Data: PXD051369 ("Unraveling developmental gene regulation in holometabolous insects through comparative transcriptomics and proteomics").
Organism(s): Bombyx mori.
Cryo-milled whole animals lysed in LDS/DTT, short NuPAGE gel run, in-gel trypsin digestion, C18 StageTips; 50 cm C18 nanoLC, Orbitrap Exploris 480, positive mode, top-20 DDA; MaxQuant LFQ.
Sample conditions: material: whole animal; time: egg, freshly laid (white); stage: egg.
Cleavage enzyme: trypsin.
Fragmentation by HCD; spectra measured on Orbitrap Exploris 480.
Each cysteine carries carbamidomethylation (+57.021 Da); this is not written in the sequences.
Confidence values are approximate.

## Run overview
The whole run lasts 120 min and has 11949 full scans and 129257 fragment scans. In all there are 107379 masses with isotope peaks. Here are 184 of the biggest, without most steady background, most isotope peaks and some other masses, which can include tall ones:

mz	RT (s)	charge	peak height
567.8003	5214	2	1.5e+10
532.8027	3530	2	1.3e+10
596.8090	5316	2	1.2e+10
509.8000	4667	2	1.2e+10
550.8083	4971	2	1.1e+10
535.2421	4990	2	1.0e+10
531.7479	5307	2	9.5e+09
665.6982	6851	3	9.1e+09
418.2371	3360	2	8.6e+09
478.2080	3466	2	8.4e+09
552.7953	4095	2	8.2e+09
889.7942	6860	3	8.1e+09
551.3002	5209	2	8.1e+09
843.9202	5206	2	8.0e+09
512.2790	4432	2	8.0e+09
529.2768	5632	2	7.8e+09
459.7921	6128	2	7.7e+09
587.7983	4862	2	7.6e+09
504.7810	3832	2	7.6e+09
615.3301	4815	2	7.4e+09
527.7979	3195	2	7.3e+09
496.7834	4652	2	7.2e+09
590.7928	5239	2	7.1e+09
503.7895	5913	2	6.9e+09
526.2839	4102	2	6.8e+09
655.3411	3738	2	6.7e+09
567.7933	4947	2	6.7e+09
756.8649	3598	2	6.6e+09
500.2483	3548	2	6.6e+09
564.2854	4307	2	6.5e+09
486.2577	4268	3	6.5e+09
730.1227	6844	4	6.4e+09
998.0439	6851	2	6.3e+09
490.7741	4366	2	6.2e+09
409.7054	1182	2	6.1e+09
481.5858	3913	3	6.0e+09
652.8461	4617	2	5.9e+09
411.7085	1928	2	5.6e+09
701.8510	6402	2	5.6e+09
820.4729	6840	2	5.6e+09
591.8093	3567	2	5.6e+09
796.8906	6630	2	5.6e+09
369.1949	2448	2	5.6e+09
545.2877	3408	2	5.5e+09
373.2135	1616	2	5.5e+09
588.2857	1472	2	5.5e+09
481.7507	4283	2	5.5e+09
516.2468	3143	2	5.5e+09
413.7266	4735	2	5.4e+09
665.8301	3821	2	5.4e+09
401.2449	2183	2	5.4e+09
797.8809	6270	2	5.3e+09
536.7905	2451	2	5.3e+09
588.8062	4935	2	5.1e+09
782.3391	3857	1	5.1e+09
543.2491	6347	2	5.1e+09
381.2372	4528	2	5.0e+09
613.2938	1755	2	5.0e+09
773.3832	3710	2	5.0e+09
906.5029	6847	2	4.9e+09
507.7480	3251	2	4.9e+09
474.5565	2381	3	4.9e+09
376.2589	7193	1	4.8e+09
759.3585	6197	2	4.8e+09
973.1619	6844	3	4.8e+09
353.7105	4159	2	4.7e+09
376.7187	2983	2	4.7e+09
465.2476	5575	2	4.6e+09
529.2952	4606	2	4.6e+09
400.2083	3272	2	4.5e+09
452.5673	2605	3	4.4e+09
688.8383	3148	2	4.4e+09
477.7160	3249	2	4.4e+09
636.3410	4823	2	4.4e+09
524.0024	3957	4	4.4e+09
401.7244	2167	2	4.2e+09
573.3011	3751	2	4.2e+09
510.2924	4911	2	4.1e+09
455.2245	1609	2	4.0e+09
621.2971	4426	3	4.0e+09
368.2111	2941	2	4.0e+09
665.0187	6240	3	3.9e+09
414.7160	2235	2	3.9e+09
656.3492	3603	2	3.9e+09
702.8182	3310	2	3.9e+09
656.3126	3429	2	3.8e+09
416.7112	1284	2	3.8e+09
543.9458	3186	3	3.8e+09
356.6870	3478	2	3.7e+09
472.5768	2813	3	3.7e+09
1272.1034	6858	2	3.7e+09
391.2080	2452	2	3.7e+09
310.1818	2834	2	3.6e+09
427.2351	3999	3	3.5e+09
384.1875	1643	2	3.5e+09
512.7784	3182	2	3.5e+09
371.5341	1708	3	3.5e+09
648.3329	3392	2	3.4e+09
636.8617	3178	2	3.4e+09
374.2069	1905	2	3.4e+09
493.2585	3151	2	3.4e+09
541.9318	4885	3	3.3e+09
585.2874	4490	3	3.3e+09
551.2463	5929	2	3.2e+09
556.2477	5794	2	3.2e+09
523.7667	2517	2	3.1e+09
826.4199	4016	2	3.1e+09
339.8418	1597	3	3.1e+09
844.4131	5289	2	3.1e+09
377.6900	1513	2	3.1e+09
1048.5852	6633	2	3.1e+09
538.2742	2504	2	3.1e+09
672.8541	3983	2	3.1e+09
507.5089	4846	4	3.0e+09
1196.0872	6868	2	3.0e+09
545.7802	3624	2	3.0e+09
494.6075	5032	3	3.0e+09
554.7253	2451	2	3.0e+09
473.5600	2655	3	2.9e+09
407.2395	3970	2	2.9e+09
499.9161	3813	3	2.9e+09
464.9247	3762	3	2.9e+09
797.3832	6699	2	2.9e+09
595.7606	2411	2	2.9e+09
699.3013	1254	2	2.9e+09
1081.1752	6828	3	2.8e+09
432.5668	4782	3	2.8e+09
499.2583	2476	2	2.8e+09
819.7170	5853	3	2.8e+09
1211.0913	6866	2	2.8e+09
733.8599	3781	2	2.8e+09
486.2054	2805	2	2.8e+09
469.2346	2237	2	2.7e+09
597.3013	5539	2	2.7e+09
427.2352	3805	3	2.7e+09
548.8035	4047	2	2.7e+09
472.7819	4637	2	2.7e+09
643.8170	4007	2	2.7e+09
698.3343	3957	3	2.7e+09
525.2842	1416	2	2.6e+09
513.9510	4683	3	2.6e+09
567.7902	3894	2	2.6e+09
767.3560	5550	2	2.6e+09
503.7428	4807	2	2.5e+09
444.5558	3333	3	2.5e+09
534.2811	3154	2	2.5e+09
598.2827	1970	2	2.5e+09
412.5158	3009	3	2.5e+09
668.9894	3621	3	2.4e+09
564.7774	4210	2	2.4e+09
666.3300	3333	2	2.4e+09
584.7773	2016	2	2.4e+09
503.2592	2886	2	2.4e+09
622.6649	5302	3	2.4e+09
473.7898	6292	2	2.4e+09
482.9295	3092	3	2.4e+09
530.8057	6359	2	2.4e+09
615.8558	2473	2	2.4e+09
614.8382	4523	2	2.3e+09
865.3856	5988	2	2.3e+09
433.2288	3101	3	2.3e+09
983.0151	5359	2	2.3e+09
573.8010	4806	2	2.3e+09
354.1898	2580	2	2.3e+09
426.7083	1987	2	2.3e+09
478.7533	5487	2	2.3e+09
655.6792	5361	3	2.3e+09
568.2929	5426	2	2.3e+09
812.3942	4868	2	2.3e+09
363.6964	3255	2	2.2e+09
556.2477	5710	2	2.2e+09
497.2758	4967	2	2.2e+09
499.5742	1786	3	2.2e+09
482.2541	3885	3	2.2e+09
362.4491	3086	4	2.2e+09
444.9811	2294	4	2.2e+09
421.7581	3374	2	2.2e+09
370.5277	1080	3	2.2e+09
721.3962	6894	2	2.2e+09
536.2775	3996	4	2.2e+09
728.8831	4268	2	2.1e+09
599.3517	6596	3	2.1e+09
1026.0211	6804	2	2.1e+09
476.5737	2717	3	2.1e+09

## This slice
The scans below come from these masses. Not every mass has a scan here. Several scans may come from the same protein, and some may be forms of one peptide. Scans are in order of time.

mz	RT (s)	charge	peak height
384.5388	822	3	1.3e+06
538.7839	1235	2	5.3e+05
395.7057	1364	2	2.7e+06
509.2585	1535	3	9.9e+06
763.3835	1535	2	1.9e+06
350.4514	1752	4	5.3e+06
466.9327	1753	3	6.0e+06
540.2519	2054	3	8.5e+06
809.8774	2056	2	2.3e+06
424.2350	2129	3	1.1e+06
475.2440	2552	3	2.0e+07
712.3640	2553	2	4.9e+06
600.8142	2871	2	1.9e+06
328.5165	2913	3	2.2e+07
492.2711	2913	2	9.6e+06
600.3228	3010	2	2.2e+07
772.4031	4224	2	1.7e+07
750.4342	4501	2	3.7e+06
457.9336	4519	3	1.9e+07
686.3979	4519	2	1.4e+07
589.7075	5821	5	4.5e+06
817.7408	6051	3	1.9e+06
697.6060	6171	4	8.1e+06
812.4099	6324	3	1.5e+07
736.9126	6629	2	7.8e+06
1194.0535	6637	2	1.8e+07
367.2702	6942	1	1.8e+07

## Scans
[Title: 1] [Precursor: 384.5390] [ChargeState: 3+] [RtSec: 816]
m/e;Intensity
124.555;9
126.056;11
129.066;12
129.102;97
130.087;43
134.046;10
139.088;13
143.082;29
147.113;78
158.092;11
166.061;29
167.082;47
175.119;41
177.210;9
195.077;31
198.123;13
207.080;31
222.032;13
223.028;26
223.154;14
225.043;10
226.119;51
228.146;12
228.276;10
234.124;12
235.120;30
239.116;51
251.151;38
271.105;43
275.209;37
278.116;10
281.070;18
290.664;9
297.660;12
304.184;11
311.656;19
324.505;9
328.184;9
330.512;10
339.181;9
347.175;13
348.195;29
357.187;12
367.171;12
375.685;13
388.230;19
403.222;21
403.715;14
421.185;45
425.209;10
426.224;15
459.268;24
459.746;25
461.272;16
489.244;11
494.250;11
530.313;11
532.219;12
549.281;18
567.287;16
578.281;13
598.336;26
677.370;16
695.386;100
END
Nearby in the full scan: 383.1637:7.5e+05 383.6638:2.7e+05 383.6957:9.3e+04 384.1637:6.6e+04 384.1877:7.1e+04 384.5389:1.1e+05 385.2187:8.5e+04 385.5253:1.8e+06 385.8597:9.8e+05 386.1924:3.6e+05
Labelled peaks:
175.119 → y1
388.230 → y4
459.268 → y5
228.146 → b2
494.250 → b4
311.656 → b5++
347.175 → b6++
489.244 → b10++
158.092 → y1-NH3
239.116 → b4-NH3++
Potential peptides:
1) ARHEQAAAAAR (80%)
Protein: Ribosome-binding protein 1 (A0A8R2DL96), if the peptide is right

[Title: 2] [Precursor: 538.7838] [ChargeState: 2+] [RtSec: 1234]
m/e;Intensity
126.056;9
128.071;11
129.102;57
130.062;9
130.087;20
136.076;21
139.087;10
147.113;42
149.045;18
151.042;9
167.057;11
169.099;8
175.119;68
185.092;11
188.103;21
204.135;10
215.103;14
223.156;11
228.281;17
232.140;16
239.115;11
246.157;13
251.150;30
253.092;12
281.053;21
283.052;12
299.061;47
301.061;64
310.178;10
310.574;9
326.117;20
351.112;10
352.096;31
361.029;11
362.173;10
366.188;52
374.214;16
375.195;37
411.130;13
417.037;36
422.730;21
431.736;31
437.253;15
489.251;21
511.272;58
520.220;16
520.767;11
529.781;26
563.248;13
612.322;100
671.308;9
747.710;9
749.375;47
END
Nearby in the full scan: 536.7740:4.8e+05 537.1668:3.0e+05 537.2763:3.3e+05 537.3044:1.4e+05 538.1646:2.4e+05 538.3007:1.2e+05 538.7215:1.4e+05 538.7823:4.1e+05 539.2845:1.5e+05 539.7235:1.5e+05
Labelled peaks:
175.119 → y1
246.157 → y2
374.214 → y3
511.272 → y4
612.322 → y5
749.375 → y6
375.195 → y6++
431.736 → y7++
489.251 → y8++
215.103 → b2
366.188 → y6-H2O++
422.730 → y7-H2O++
310.178 → b3-H2O
529.781 → prec-H2O++
223.156 → LH-CO internal
239.115 → HT internal
251.150 → LH internal
Potential peptides:
1) VDLHTHQAR (99%)
Protein: Ribosome-binding protein 1 (A0A8R2DL96)

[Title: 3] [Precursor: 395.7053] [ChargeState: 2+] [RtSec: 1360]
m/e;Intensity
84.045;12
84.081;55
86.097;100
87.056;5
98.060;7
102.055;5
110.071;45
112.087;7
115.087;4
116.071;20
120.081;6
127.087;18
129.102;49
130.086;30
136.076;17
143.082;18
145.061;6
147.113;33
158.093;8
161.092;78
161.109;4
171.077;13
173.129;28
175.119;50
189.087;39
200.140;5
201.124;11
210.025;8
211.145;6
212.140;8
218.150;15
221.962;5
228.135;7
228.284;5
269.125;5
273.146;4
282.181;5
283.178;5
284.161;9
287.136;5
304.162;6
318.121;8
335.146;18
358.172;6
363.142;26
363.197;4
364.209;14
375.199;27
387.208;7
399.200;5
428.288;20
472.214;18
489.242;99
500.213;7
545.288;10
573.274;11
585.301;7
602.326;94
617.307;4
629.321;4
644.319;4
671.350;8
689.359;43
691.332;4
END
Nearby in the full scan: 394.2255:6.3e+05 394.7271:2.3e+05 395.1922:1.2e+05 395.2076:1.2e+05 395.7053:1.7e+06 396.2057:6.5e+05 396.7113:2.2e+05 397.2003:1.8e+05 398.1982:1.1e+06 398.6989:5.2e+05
Labelled peaks:
175.119 → y1
304.162 → y2
375.199 → y3
489.242 → y4
602.326 → y5
689.359 → y6
189.087 → b2
158.093 → y1-NH3
287.136 → y2-NH3
358.172 → y3-NH3
472.214 → y4-NH3
585.301 → y5-NH3
671.350 → y6-H2O
171.077 → b2-H2O
284.161 → b3-H2O
161.092 → a2
173.129 → SL-CO internal
200.140 → LN-CO internal
201.124 → SL internal
228.135 → LN internal
84.045 → imm(E-H2O)
86.097 → imm(L/I)
87.056 → imm(N)
102.055 → imm(E)
112.087 → imm(R-NH3)
Potential peptides:
1) TSLNAER (99%)
Protein: Ribosome-binding protein 1 (A0A8R2DL96)

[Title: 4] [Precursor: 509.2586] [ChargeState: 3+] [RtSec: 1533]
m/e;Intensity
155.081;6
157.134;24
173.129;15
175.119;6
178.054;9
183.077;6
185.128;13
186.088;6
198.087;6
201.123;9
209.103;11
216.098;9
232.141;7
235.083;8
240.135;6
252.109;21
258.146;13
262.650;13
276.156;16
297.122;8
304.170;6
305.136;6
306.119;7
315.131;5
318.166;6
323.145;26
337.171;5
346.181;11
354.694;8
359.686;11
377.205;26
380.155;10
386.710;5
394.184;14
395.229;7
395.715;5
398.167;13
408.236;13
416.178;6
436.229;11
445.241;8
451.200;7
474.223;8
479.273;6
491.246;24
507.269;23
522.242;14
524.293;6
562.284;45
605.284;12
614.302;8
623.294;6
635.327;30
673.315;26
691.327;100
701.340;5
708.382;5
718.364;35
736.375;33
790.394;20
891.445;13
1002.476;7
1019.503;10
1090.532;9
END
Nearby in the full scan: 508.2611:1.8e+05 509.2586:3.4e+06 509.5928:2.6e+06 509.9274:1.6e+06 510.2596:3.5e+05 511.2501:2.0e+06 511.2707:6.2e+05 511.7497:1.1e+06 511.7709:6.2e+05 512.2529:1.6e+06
Labelled peaks:
276.156 → y2
377.205 → y3
491.246 → y4
562.284 → y5
691.327 → y6
790.394 → y7
891.445 → y8
1019.503 → y9
1090.532 → y10
614.302 → y11++
185.128 → b2
436.229 → b4
507.269 → b5
635.327 → b6
318.166 → b6++
736.375 → b7
258.146 → y2-H2O
474.223 → y4-NH3
673.315 → y6-H2O
1002.476 → y9-NH3
718.364 → b7-H2O
359.686 → b7-H2O++
157.134 → a2
408.236 → a4
479.273 → a5
708.382 → a7
173.129 → TV-CO internal
186.088 → AN internal
198.087 → NT-H2O internal
201.123 → TV internal
209.103 → HA internal
216.098 → NT internal
252.109 → NH internal
297.122 → EAN-H2O internal
315.131 → EAN internal
323.145 → ANH internal
394.184 → ANHA internal
416.178 → EANT internal
Potential peptides:
1) LANHAQTVEANTEK (99%)
Protein: Ribosome-binding protein 1 (A0A8R2DL96)

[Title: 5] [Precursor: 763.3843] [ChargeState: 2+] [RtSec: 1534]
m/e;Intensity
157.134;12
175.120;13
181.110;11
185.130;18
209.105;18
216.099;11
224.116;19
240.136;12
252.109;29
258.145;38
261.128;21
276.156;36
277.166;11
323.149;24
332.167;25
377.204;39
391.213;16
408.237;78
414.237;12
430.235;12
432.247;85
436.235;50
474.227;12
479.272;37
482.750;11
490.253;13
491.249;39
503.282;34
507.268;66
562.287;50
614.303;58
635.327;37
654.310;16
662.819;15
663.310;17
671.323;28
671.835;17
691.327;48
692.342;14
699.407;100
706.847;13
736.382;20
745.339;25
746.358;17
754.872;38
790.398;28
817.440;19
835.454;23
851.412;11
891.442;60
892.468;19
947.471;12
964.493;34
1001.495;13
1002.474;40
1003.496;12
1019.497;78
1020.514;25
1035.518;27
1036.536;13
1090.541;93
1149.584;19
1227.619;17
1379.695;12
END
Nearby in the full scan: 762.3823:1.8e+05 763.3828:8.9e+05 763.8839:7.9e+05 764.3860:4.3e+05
Same neutral mass as scan 4, at another charge and at about the same time. Shared peaks include that scan's y4, y5, y6, y7, y8, y9, y10 and y11++.
Labelled peaks:
276.156 → y2
377.204 → y3
491.249 → y4
562.287 → y5
691.327 → y6
790.398 → y7
891.442 → y8
1019.497 → y9
1090.541 → y10
1227.619 → y11
614.303 → y11++
671.323 → y12++
706.847 → y13++
185.130 → b2
436.235 → b4
507.268 → b5
635.327 → b6
736.382 → b7
835.454 → b8
964.493 → b9
482.750 → b9++
1035.518 → b10
1149.584 → b11
258.145 → y2-H2O
474.227 → y4-NH3
1001.495 → y9-H2O
1002.474 → y9-NH3
662.819 → y12-NH3++
817.440 → b8-H2O
947.471 → b9-NH3
157.134 → a2
408.237 → a4
479.272 → a5
754.872 → prec-NH3++
181.110 → HA-CO internal
209.105 → HA internal
216.099 → NT internal
224.116 → NH-CO internal
252.109 → NH internal
323.149 → ANH internal
Potential peptides:
1) LANHAQTVEANTEK (99%)
Protein: Ribosome-binding protein 1 (A0A8R2DL96)

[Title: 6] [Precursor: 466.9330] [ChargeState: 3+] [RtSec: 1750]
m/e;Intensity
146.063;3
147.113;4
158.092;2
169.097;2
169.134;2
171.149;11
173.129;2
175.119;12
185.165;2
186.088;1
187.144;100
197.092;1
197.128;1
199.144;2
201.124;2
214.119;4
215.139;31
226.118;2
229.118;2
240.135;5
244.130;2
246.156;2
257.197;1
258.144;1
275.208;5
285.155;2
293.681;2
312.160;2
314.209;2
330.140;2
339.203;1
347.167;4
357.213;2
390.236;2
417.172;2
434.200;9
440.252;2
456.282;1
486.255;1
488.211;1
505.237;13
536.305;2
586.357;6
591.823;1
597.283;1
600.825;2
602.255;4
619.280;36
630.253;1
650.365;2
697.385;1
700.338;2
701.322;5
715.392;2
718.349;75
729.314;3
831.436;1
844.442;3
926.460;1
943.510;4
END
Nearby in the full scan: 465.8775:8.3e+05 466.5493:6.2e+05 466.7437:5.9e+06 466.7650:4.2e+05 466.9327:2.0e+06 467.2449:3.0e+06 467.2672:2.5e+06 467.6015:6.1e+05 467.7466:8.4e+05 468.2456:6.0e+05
Labelled peaks:
147.113 → y1
275.208 → y2
390.236 → y3
586.357 → y5
293.681 → y5++
715.392 → y6
844.442 → y7
943.510 → y8
536.305 → y9++
600.825 → y10++
650.365 → y11++
199.144 → b2
456.282 → b4
257.197 → y2-H2O
697.385 → y6-H2O
591.823 → y10-H2O++
171.149 → a2
Potential peptides:
1) VVEKVEEPVDKK (90%)
Protein: Ribosome-binding protein 1 (A0A8R2DL96)

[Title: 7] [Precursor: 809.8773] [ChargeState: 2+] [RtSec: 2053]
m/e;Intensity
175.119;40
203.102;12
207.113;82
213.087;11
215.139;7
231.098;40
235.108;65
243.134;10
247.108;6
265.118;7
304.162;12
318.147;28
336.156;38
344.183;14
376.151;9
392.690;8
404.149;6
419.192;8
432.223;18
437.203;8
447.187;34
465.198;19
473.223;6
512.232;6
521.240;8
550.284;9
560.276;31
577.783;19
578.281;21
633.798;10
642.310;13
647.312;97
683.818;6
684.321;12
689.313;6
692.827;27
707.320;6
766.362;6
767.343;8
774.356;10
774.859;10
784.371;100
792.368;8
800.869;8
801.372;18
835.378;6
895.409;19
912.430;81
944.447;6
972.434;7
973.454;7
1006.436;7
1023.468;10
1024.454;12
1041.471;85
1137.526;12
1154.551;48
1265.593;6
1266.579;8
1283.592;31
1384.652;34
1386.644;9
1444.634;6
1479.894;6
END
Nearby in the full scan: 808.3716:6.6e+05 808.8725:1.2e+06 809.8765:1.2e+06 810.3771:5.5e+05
Labelled peaks:
175.119 → y1
304.162 → y2
432.223 → y3
560.276 → y4
647.312 → y5
784.371 → y6
392.690 → y6++
912.430 → y7
1041.471 → y8
521.240 → y8++
1154.551 → y9
577.783 → y9++
1283.592 → y10
642.310 → y10++
1384.652 → y11
692.827 → y11++
774.356 → y12++
235.108 → b2
336.156 → b3
465.198 → b4
578.281 → b5
707.320 → b6
835.378 → b7
972.434 → b8
1444.634 → b12
766.362 → y6-H2O
767.343 → y6-NH3
895.409 → y7-NH3
1023.468 → y8-H2O
1024.454 → y8-NH3
512.232 → y8-H2O++
1137.526 → y9-NH3
1265.593 → y10-H2O
1266.579 → y10-NH3
683.818 → y11-H2O++
684.321 → y11-NH3++
318.147 → b3-H2O
447.187 → b4-H2O
689.313 → b6-H2O
207.113 → a2
437.203 → a4
550.284 → a5
944.447 → a8
800.869 → prec-H2O++
801.372 → prec-NH3++
203.102 → TE-CO internal
213.087 → TE-H2O internal
215.139 → EL-CO internal
231.098 → TE internal
243.134 → EL internal
247.108 → YT-H2O internal
265.118 → YT internal
344.183 → TEL internal
473.223 → TELE internal
774.859 → y12++ iso1
Potential peptides:
1) AYTELEQHSQQER (99%)
Protein: Ribosome-binding protein 1 (A0A8R2DL96)

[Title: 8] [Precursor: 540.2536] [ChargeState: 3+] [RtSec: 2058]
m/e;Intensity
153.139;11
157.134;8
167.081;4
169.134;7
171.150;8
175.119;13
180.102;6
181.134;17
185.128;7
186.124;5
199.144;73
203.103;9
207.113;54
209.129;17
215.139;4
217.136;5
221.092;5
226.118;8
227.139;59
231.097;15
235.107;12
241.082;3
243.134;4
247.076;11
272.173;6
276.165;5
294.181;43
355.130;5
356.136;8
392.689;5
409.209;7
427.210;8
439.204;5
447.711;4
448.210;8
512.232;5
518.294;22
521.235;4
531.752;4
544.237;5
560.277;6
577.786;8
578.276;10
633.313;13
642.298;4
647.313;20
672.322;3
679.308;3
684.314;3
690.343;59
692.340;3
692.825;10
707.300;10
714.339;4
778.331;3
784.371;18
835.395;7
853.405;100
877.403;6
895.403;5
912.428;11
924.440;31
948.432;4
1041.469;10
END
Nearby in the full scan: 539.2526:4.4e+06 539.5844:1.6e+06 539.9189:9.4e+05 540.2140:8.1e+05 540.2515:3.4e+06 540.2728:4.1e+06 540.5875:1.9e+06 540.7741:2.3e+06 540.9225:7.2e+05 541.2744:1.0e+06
Same neutral mass as scan 7, at another charge and at about the same time. Shared peaks include that scan's y6, y6++, y7, y8, y8++, y9++, y10++ and y11++.
Labelled peaks:
175.119 → y1
560.277 → y4
647.313 → y5
784.371 → y6
392.689 → y6++
912.428 → y7
1041.469 → y8
521.235 → y8++
577.786 → y9++
642.298 → y10++
692.825 → y11++
235.107 → b2
578.276 → b5
835.395 → b7
895.403 → y7-NH3
447.711 → y7-H2O++
448.210 → y7-NH3++
512.232 → y8-H2O++
684.314 → y11-NH3++
207.113 → a2
Potential peptides:
1) AYTELEQHSQQER (99%)
Protein: Ribosome-binding protein 1 (A0A8R2DL96)

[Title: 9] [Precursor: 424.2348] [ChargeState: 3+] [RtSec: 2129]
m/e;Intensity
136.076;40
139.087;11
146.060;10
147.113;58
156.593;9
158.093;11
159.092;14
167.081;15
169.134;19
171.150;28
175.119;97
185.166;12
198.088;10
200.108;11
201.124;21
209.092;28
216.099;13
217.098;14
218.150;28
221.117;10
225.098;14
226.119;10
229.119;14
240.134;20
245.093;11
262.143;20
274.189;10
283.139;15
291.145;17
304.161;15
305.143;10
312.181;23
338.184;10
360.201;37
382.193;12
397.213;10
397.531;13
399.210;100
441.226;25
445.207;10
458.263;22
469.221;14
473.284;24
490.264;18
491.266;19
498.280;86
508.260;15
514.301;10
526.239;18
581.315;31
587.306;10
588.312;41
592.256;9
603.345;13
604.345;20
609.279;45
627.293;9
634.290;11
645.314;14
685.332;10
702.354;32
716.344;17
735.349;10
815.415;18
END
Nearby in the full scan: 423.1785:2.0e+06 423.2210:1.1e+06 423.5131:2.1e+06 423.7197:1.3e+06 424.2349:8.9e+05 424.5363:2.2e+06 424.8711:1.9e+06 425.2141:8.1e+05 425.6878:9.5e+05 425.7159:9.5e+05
Relative to scan 6, this peptide measures about 128.09 Da lighter. Recurring here: that scan's y1. Shifted by that mass: that scan's y3 to 262.143 (y2 here), y5 to 458.263 (y4 here), y6 to 587.306 (y5 here), y7 to 716.344 (y6 here), y8 to 815.415 (y7 here).
Labelled peaks:
147.113 → y1
262.143 → y2
458.263 → y4
587.306 → y5
716.344 → y6
815.415 → y7
399.210 → y7-H2O++
171.150 → a2
Potential peptides:
1) VVEKVEEPVDK (99%)
Protein: Ribosome-binding protein 1 (A0A8R2DL96)
Probably mixed in: FNDIANR (2+), giving y1 175.119, y3 360.201, y4 473.284, y5 588.312, y6 702.354

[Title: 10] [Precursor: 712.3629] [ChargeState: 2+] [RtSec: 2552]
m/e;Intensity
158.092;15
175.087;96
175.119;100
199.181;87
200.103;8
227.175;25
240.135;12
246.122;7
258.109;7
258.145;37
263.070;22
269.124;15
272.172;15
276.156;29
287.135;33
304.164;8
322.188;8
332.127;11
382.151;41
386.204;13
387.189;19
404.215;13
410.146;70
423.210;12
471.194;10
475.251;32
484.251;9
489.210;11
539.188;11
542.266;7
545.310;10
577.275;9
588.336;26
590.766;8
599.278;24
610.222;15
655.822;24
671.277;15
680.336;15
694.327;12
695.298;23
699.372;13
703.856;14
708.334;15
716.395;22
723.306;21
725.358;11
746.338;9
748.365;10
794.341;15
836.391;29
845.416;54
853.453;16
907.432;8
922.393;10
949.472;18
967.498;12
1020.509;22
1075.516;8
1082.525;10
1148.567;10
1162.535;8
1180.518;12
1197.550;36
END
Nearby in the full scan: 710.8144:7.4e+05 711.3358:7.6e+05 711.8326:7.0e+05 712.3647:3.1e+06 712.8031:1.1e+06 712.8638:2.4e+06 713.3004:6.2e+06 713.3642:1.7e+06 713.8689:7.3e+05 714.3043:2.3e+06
Labelled peaks:
276.156 → y2
404.215 → y3
475.251 → y4
588.336 → y5
716.395 → y6
853.453 → y7
967.498 → y8
484.251 → y8++
1082.525 → y9
1197.550 → y10
599.278 → y10++
655.822 → y11++
227.175 → b2
708.334 → b6
836.391 → b7
949.472 → b8
1020.509 → b9
1148.567 → b10
258.145 → y2-H2O
386.204 → y3-H2O
387.189 → y3-NH3
699.372 → y6-NH3
1180.518 → y10-NH3
590.766 → y10-NH3++
199.181 → a2
680.336 → a6
703.856 → prec-NH3++
200.103 → AQ internal
258.109 → QE internal
Potential peptides:
1) LLDDNHQLAQEK (99%)
Protein: Ribosome-binding protein 1 (A0A8R2DL96)

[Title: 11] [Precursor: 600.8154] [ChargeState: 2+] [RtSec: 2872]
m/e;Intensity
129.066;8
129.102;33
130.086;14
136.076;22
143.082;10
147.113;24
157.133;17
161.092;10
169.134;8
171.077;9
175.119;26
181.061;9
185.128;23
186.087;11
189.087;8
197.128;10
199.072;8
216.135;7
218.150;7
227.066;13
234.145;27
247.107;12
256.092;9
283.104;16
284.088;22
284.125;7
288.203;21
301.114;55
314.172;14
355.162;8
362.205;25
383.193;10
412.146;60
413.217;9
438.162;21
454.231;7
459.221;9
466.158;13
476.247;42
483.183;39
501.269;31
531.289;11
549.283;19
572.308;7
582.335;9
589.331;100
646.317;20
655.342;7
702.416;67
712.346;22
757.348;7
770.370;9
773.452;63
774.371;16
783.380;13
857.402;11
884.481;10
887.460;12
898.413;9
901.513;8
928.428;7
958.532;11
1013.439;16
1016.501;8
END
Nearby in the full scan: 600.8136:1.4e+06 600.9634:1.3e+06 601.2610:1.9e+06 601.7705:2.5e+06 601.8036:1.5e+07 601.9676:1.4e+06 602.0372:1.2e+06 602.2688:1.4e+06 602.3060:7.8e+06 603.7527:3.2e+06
Labelled peaks:
175.119 → y1
531.289 → y4
646.317 → y5
774.371 → y6
887.460 → y7
1016.501 → y8
185.128 → b2
314.172 → b3
757.348 → y6-NH3
157.133 → a2
Potential peptides:
1) LAELQN(deam)EVQR (90%)
Protein: Ribosome-binding protein 1 (A0A8R2DL96)

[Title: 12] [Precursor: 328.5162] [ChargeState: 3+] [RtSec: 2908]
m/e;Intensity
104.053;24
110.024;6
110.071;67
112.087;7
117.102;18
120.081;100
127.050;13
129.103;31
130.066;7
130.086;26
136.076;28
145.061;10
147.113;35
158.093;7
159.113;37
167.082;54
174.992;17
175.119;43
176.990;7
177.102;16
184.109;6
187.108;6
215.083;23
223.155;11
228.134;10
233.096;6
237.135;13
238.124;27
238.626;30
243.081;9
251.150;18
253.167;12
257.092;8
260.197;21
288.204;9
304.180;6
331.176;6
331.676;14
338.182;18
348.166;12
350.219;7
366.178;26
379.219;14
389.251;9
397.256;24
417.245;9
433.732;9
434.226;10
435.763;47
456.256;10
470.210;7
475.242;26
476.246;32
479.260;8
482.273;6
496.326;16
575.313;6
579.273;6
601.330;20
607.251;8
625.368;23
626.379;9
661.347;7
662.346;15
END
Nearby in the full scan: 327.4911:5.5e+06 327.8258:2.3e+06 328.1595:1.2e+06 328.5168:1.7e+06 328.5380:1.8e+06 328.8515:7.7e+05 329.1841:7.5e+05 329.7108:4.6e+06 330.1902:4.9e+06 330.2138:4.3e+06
Labelled peaks:
147.113 → y1
260.197 → y2
397.256 → y3
496.326 → y4
625.368 → y5
228.134 → b2
129.103 → y1-H2O
130.086 → y1-NH3
304.180 → y5-H2O++
433.732 → y7-H2O++
434.226 → y7-NH3++
470.210 → b4-H2O
331.176 → a3
348.166 → EVH-H2O internal
350.219 → VHI internal
366.178 → EVH internal
479.260 → EVHI internal
104.053 → imm(M)
110.071 → imm(H)
Potential peptides:
1) VQMEVHIK (99%)
Protein: Ribosome-binding protein 1 (A0A8R2DL96)

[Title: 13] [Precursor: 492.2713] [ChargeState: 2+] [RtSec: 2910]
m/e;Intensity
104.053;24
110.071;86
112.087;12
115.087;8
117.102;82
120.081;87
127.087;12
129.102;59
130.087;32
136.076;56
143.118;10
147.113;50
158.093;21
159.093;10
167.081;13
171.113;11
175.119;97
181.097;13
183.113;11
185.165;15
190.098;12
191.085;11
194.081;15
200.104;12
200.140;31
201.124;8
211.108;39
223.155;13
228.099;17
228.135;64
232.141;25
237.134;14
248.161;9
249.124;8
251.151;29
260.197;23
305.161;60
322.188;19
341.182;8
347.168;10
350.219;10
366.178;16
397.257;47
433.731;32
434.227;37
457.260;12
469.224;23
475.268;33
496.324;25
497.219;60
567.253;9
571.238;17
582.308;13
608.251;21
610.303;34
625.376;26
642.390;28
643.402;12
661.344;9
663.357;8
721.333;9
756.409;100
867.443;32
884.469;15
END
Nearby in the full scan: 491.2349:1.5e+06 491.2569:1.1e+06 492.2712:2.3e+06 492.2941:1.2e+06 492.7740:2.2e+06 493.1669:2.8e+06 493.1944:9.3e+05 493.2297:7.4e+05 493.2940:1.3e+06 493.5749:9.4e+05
Same neutral mass as scan 12, in a different charge state and at about the same time. Recurring here: that scan's b2, y1, y2, y3 and y4.
Labelled peaks:
147.113 → y1
260.197 → y2
397.257 → y3
496.324 → y4
756.409 → y6
884.469 → y7
228.135 → b2
129.102 → y1-H2O
130.087 → y1-NH3
867.443 → y7-NH3
433.731 → y7-H2O++
434.227 → y7-NH3++
211.108 → b2-NH3
200.140 → a2
350.219 → VHI internal
366.178 → EVH internal
497.219 → MEVH internal
104.053 → imm(M)
110.071 → imm(H)
Potential peptides:
1) VQMEVHIK (99%)
Protein: Ribosome-binding protein 1 (A0A8R2DL96)

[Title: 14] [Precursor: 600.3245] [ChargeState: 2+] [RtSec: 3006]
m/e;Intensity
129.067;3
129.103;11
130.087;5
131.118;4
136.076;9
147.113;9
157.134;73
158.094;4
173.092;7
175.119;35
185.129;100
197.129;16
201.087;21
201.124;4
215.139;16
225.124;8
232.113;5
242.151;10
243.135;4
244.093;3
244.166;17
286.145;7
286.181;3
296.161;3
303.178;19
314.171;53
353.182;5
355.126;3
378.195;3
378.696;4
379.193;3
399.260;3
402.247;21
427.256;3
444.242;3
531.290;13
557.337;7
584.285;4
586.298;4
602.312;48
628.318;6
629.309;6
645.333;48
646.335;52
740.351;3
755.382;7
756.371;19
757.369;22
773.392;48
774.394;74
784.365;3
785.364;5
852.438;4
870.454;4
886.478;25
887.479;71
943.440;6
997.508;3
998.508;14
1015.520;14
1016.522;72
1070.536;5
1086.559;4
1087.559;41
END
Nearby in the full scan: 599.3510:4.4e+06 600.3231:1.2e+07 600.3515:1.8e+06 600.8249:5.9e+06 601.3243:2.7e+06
Relative to scan 11, this peptide measures about 0.98 Da lighter. Recurring here: scan 11's b2, b3, y1 and y4. Moved by the same mass: that scan's y5 to 645.333, y6 to 773.392, y7 to 886.478, y8 to 1015.520.
Labelled peaks:
175.119 → y1
303.178 → y2
402.247 → y3
531.290 → y4
645.333 → y5
773.392 → y6
886.478 → y7
1015.520 → y8
1086.559 → y9
185.129 → b2
314.171 → b3
427.256 → b4
158.094 → y1-NH3
755.382 → y6-H2O
756.371 → y6-NH3
378.195 → y6-H2O++
997.508 → y8-H2O
296.161 → b3-H2O
157.134 → a2
399.260 → a4
173.092 → AE-CO internal
201.087 → AE internal
215.139 → EL-CO internal
225.124 → EL-H2O internal
242.151 → LQ internal
243.135 → EL internal
244.093 → NE internal
Potential peptides:
1) LAELQNEVQR (99%)
Protein: Ribosome-binding protein 1 (A0A8R2DL96)

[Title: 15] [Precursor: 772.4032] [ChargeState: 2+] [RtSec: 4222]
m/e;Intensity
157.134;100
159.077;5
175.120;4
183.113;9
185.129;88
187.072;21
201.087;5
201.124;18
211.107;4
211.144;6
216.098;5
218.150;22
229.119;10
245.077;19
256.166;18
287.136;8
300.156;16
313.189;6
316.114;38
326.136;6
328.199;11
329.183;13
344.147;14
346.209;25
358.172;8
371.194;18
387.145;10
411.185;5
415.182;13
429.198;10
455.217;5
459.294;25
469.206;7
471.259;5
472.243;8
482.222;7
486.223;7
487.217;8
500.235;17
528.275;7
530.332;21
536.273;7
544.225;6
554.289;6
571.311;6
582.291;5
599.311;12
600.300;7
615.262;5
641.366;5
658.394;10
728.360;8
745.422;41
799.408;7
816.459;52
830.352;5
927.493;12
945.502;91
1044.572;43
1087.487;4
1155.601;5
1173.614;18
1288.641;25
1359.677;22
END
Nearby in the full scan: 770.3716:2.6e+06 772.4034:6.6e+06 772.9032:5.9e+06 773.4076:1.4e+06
Labelled peaks:
218.150 → y2
346.209 → y3
459.294 → y4
530.332 → y5
658.394 → y6
745.422 → y7
816.459 → y8
945.502 → y9
1044.572 → y10
1173.614 → y11
1288.641 → y12
1359.677 → y13
185.129 → b2
256.166 → b3
371.194 → b4
500.235 → b5
599.311 → b6
201.124 → y2-NH3
328.199 → y3-H2O
329.183 → y3-NH3
641.366 → y6-NH3
927.493 → y9-H2O
1155.601 → y11-H2O
482.222 → b5-H2O
157.134 → a2
472.243 → a5
571.311 → a6
159.077 → AS internal
187.072 → AD internal
201.087 → EA internal
211.107 → EV-H2O internal
216.098 → SQ internal
229.119 → EV internal
245.077 → DE internal
287.136 → ASQ internal
300.156 → LAD internal
313.189 → QAL internal
316.114 → ADE internal
326.136 → DEV-H2O internal
344.147 → DEV internal
358.172 → ASQA internal
415.182 → ADEV internal
429.198 → LADE internal
Potential peptides:
1) ALADEVEASQALQAK (99%)
Protein: Ribosome-binding protein 1 (A0A8R2DL96)

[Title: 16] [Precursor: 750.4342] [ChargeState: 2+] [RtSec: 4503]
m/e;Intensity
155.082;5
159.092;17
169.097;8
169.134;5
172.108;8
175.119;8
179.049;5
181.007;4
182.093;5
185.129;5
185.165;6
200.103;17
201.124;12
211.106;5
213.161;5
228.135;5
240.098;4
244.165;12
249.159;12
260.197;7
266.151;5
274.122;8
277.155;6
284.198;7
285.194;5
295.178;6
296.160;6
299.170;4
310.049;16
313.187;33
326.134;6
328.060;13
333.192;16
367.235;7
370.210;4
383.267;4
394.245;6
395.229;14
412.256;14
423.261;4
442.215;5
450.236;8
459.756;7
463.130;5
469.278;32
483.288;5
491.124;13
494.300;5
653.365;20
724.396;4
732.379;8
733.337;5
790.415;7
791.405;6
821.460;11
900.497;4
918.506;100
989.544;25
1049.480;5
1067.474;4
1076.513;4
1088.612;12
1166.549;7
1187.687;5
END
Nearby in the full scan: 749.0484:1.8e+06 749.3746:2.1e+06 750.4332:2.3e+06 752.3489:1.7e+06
Labelled peaks:
469.278 → y5
653.365 → y7
724.396 → y8
821.460 → y9
918.506 → y10
459.756 → y10++
989.544 → y11
1088.612 → y12
1187.687 → y13
200.103 → b2
313.187 → b3
412.256 → b4
900.497 → y10-H2O
182.093 → b2-H2O
295.178 → b3-H2O
296.160 → b3-NH3
394.245 → b4-H2O
395.229 → b4-NH3
494.300 → b5-NH3
172.108 → a2
285.194 → a3
169.097 → AP internal
185.129 → AL internal
185.165 → LV-CO internal
213.161 → LV internal
266.151 → APP internal
284.198 → ALV internal
367.235 → VVAP internal
383.267 → ALVV internal
450.236 → PPAPS internal
Potential peptides:
1) QALVVAPPAPSPPAGK (99%)
Protein: Ribosome-binding protein 1 (A0A8R2DL96)

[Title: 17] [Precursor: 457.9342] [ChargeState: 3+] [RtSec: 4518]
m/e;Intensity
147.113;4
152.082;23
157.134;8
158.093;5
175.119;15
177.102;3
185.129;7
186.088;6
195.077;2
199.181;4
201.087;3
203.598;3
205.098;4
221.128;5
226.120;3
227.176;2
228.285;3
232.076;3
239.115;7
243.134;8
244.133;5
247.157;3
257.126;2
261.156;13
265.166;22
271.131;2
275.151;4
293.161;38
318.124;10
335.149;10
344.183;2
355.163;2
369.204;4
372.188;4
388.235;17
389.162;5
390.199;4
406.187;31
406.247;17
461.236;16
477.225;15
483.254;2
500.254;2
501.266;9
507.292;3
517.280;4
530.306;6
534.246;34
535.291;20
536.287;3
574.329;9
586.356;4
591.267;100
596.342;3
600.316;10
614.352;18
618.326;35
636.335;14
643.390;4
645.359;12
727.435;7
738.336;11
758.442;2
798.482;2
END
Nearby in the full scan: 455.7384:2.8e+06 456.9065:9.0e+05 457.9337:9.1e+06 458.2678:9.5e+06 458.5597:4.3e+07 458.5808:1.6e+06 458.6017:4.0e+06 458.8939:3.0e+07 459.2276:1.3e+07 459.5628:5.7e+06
Labelled peaks:
147.113 → y1
261.156 → y2
390.199 → y3
461.236 → y4
645.359 → y6
758.442 → y7
501.266 → b5
614.352 → b6
727.435 → b7
244.133 → y2-NH3
372.188 → y3-H2O
483.254 → b5-H2O
596.342 → b6-H2O
586.356 → a6
Potential peptides:
1) KAATELLALAENK (99%)
Protein: Ribosome-binding protein 1 (A0A8R2DL96)

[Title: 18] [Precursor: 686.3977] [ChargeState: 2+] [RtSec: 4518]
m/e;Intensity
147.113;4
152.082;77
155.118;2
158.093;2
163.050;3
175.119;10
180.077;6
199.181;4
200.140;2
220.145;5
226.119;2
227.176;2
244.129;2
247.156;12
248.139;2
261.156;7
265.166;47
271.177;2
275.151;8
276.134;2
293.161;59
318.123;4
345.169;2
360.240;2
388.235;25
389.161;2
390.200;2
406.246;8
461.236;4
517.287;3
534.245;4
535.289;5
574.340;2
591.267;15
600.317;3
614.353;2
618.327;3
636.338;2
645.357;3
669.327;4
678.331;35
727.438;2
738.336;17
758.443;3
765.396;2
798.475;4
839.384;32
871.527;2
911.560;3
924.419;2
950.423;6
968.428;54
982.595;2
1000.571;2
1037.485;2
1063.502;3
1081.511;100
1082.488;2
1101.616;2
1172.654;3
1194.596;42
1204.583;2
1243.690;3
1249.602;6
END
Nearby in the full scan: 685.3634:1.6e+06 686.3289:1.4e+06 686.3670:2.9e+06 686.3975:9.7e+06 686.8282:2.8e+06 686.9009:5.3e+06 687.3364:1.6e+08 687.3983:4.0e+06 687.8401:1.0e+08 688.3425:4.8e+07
Same neutral mass as scan 17, at another charge and at about the same time. Recurring here: that scan's b6, b7, y1, y2, y3, y4, y6 and y7.
Labelled peaks:
147.113 → y1
261.156 → y2
390.200 → y3
461.236 → y4
645.357 → y6
758.443 → y7
871.527 → y8
1000.571 → y9
1101.616 → y10
1172.654 → y11
1243.690 → y12
200.140 → b2
271.177 → b3
614.353 → b6
727.438 → b7
798.475 → b8
911.560 → b9
982.595 → b10
244.129 → y2-NH3
Potential peptides:
1) KAATELLALAENK (90%)
Protein: Ribosome-binding protein 1 (A0A8R2DL96)

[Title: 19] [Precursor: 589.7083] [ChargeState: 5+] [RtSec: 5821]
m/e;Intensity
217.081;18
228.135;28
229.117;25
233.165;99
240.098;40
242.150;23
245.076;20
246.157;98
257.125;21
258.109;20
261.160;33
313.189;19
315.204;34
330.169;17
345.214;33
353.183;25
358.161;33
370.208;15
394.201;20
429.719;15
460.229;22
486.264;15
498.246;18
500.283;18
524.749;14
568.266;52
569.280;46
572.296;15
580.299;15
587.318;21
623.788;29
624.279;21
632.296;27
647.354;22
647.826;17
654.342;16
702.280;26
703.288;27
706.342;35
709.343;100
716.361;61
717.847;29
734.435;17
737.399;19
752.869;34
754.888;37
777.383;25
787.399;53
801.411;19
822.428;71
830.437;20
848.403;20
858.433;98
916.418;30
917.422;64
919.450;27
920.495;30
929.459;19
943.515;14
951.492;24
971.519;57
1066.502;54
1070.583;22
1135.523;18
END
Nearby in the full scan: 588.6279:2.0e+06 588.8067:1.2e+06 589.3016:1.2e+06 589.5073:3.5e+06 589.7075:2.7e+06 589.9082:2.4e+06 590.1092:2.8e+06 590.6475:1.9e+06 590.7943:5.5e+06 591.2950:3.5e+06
Labelled peaks:
246.157 → y2
498.246 → y4
569.280 → y5
706.342 → y6
777.383 → y7
848.403 → y8
919.450 → y9
460.229 → y9++
524.749 → y10++
1135.523 → y11
568.266 → y11++
632.296 → y12++
752.869 → y15++
500.283 → b4
587.318 → b5
716.361 → b6
787.399 → b7
394.201 → b7++
858.433 → b8
429.719 → b8++
971.519 → b9
486.264 → b9++
1070.583 → b10
623.788 → y12-NH3++
830.437 → a8
217.081 → ES internal
228.135 → VQ internal
242.150 → QL internal
257.125 → QQ internal
313.189 → QLA internal
370.208 → QQL internal
Potential peptides:
1) RLTESEAALVQQLAGLQSEAAAHAHDAR isolated at M+1 (98%)
Protein: Ribosome-binding protein 1 (A0A8R2DL96)

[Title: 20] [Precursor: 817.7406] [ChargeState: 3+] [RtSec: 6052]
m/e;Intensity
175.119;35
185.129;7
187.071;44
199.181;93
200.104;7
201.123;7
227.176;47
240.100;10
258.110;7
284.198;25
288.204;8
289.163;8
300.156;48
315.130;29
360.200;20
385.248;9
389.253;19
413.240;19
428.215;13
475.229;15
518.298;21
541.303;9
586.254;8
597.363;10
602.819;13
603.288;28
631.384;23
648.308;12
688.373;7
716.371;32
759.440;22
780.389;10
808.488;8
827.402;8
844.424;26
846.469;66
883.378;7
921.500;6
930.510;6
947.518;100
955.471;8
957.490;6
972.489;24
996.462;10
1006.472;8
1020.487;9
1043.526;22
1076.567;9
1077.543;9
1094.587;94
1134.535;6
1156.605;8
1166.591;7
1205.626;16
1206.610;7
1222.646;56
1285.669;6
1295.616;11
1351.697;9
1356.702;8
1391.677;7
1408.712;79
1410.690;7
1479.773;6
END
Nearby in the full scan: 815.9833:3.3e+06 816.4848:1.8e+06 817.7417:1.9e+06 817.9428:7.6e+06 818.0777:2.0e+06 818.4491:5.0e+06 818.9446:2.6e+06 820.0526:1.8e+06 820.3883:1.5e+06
Labelled peaks:
175.119 → y1
289.163 → y2
360.200 → y3
475.229 → y4
603.288 → y5
716.371 → y6
844.424 → y7
972.489 → y8
1043.526 → y9
1156.605 → y10
1356.702 → y12
187.071 → b2
300.156 → b3
413.240 → b4
1295.616 → b12
648.308 → b12++
586.254 → y5-NH3
827.402 → y7-NH3
955.471 → y8-NH3
1410.690 → y13-NH3
1006.472 → b9-H2O
1391.677 → b13-NH3
385.248 → a4
315.130 → QDA internal
428.215 → LQDA internal
Potential peptides:
1) DALLM(ox)AQQHAAELAQQLQDANR (99%)
Protein: Ribosome-binding protein 1 (A0A8R2DL96)
Probably mixed in: LLGEQFTSQLETLR (2+), giving b2 227.176, b3 284.198, y2 288.204, y3 389.253, y4 518.298, b5 541.303, y5 631.384, b6 688.373, y6 759.440, y7 846.469, y8 947.518, y9 1094.587, y10 1222.646, y11 1351.697, y12 1408.712

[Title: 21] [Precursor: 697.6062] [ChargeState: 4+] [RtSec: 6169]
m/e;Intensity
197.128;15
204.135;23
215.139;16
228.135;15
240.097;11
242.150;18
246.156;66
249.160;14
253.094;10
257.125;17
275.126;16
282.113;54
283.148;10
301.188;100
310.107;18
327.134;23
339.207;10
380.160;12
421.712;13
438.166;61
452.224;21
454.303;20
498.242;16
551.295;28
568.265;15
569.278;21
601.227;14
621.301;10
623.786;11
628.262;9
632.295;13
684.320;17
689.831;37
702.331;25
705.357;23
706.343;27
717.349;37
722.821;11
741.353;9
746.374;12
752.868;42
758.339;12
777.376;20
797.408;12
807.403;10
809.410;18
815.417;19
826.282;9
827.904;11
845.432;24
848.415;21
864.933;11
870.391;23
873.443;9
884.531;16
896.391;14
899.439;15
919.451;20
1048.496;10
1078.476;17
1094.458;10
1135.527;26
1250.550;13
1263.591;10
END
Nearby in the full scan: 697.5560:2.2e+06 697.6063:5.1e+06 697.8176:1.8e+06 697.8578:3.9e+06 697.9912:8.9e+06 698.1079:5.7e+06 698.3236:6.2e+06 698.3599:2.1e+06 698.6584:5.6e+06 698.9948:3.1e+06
Labelled peaks:
246.156 → y2
498.242 → y4
569.278 → y5
706.343 → y6
777.376 → y7
848.415 → y8
919.451 → y9
1048.496 → y10
1135.527 → y11
568.265 → y11++
1263.591 → y12
632.295 → y12++
717.349 → y14++
752.868 → y15++
809.410 → y16++
873.443 → y17++
215.139 → b2
702.331 → b7
815.417 → b8
623.786 → y12-NH3++
864.933 → y17-NH3++
197.128 → b2-H2O
684.320 → b7-H2O
797.408 → b8-H2O
242.150 → LAG internal
Potential peptides:
1) LTESEAALVQQLAGLQSEAAAHAHDAR (99%)
Protein: Ribosome-binding protein 1 (A0A8R2DL96)

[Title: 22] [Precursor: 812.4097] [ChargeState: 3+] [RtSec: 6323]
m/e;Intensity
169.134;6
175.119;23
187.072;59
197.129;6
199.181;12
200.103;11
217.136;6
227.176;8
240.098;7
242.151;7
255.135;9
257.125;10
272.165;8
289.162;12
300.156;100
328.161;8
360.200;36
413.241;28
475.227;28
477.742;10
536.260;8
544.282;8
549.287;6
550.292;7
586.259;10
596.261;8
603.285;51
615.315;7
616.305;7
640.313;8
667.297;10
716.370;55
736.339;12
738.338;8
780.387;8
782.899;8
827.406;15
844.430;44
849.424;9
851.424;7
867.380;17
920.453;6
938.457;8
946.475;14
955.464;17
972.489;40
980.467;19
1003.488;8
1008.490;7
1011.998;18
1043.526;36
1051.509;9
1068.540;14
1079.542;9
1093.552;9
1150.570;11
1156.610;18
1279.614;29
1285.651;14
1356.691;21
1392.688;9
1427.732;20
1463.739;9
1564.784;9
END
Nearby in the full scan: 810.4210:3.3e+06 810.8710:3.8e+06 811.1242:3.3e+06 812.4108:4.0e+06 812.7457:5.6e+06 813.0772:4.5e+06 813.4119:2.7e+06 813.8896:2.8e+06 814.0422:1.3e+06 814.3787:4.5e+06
Against scan 20, this peptide measures about 15.99 Da lighter. Recurring here: that scan's y4, y5, y6, y7, y8, y9, y10 and y12. Shifted by that mass, divided by the ion's charge: that scan's b12 to 1279.614, b12++ to 640.313.
Labelled peaks:
175.119 → y1
289.162 → y2
360.200 → y3
475.227 → y4
603.285 → y5
716.370 → y6
844.430 → y7
972.489 → y8
1043.526 → y9
1156.610 → y10
1285.651 → y11
1356.691 → y12
1427.732 → y13
1564.784 → y14
782.899 → y14++
946.475 → y17++
1011.998 → y18++
1068.540 → y19++
187.072 → b2
300.156 → b3
413.241 → b4
544.282 → b5
615.315 → b6
1008.490 → b9
1079.542 → b10
1150.570 → b11
1279.614 → b12
640.313 → b12++
1392.688 → b13
1463.739 → b14
586.259 → y5-NH3
827.406 → y7-NH3
955.464 → y8-NH3
477.742 → y8-H2O++
1003.488 → y18-NH3++
851.424 → b16-H2O++
272.165 → a3
199.181 → LL-CO internal
200.103 → AQ internal
227.176 → LL internal
242.151 → QL internal
257.125 → QQ internal
328.161 → AQQ internal
Potential peptides:
1) DALLMAQQHAAELAQQLQDANR (99%)
Protein: Ribosome-binding protein 1 (A0A8R2DL96)

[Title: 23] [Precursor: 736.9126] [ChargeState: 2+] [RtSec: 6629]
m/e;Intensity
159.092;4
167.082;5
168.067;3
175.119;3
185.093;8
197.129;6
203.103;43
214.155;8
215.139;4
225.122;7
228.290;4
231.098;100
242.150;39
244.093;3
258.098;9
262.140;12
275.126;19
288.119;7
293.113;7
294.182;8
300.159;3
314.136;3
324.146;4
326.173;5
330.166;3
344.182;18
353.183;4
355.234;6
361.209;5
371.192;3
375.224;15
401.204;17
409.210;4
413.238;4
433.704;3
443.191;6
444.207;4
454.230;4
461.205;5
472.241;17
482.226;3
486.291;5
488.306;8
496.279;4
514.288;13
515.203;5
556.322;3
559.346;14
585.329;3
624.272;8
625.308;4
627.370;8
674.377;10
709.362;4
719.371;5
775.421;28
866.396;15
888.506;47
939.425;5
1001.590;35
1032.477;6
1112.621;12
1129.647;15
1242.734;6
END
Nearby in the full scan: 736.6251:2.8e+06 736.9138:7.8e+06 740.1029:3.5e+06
Labelled peaks:
262.140 → y2
375.224 → y3
488.306 → y4
559.346 → y5
674.377 → y6
775.421 → y7
888.506 → y8
1001.590 → y9
1129.647 → y10
1242.734 → y11
231.098 → b2
344.182 → b3
472.241 → b4
585.329 → b5
1112.621 → y10-NH3
556.322 → y10-H2O++
326.173 → b3-H2O
454.230 → b4-H2O
203.103 → a2
197.129 → LT-H2O internal
214.155 → IQ-CO internal
215.139 → LT internal
242.150 → IQ internal
288.119 → TDA internal
330.166 → LTD internal
353.183 → EIQ-H2O internal
355.234 → IQI internal
371.192 → EIQ internal
401.204 → LTDA internal
413.238 → DALL internal
Potential peptides:
1) TEIQILTDALLDK (99%)
Protein: Ribosome-binding protein 1 (A0A8R2DL96)

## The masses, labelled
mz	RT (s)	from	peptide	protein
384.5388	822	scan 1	ARHEQAAAAAR (uncertain)	Ribosome-binding protein 1 (A0A8R2DL96), if the peptide is right
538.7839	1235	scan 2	VDLHTHQAR	Ribosome-binding protein 1 (A0A8R2DL96)
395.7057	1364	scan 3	TSLNAER	Ribosome-binding protein 1 (A0A8R2DL96)
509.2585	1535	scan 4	LANHAQTVEANTEK	Ribosome-binding protein 1 (A0A8R2DL96)
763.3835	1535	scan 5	LANHAQTVEANTEK	Ribosome-binding protein 1 (A0A8R2DL96)
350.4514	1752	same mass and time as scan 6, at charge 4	VVEKVEEPVDKK	Ribosome-binding protein 1 (A0A8R2DL96)
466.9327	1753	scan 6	VVEKVEEPVDKK	Ribosome-binding protein 1 (A0A8R2DL96)
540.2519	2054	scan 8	AYTELEQHSQQER	Ribosome-binding protein 1 (A0A8R2DL96)
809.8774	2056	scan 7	AYTELEQHSQQER	Ribosome-binding protein 1 (A0A8R2DL96)
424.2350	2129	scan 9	VVEKVEEPVDK	Ribosome-binding protein 1 (A0A8R2DL96)
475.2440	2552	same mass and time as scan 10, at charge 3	LLDDNHQLAQEK	Ribosome-binding protein 1 (A0A8R2DL96)
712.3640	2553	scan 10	LLDDNHQLAQEK	Ribosome-binding protein 1 (A0A8R2DL96)
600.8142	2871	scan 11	LAELQN(deam)EVQR	Ribosome-binding protein 1 (A0A8R2DL96)
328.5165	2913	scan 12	VQMEVHIK	Ribosome-binding protein 1 (A0A8R2DL96)
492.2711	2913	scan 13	VQMEVHIK	Ribosome-binding protein 1 (A0A8R2DL96)
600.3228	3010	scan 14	LAELQNEVQR	Ribosome-binding protein 1 (A0A8R2DL96)
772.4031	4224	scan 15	ALADEVEASQALQAK	Ribosome-binding protein 1 (A0A8R2DL96)
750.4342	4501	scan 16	QALVVAPPAPSPPAGK	Ribosome-binding protein 1 (A0A8R2DL96)
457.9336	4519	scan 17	KAATELLALAENK	Ribosome-binding protein 1 (A0A8R2DL96)
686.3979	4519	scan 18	KAATELLALAENK	Ribosome-binding protein 1 (A0A8R2DL96)
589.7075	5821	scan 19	RLTESEAALVQQLAGLQSEAAAHAHDAR isolated at M+1	Ribosome-binding protein 1 (A0A8R2DL96)
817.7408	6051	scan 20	DALLM(ox)AQQHAAELAQQLQDANR	Ribosome-binding protein 1 (A0A8R2DL96)
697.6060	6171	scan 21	LTESEAALVQQLAGLQSEAAAHAHDAR	Ribosome-binding protein 1 (A0A8R2DL96)
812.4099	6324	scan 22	DALLMAQQHAAELAQQLQDANR	Ribosome-binding protein 1 (A0A8R2DL96)
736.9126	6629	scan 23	TEIQILTDALLDK	Ribosome-binding protein 1 (A0A8R2DL96)
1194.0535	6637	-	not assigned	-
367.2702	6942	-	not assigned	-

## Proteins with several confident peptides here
- Scans 2, 3, 4, 5, 6, 7, 8, 9, 10, 11, 12, 13, 14, 15, 16, 17, 18, 19, 20, 21, 22 and 23: 16 peptides of Ribosome-binding protein 1 (A0A8R2DL96). These scans cover residues 42-54, 188-199, 280-295, 333-345, 377-391, 397-403, 429-437, 441-452, 470-505, 516-550 and 557-580 of its 913 residues. Scan 1 may belong here too.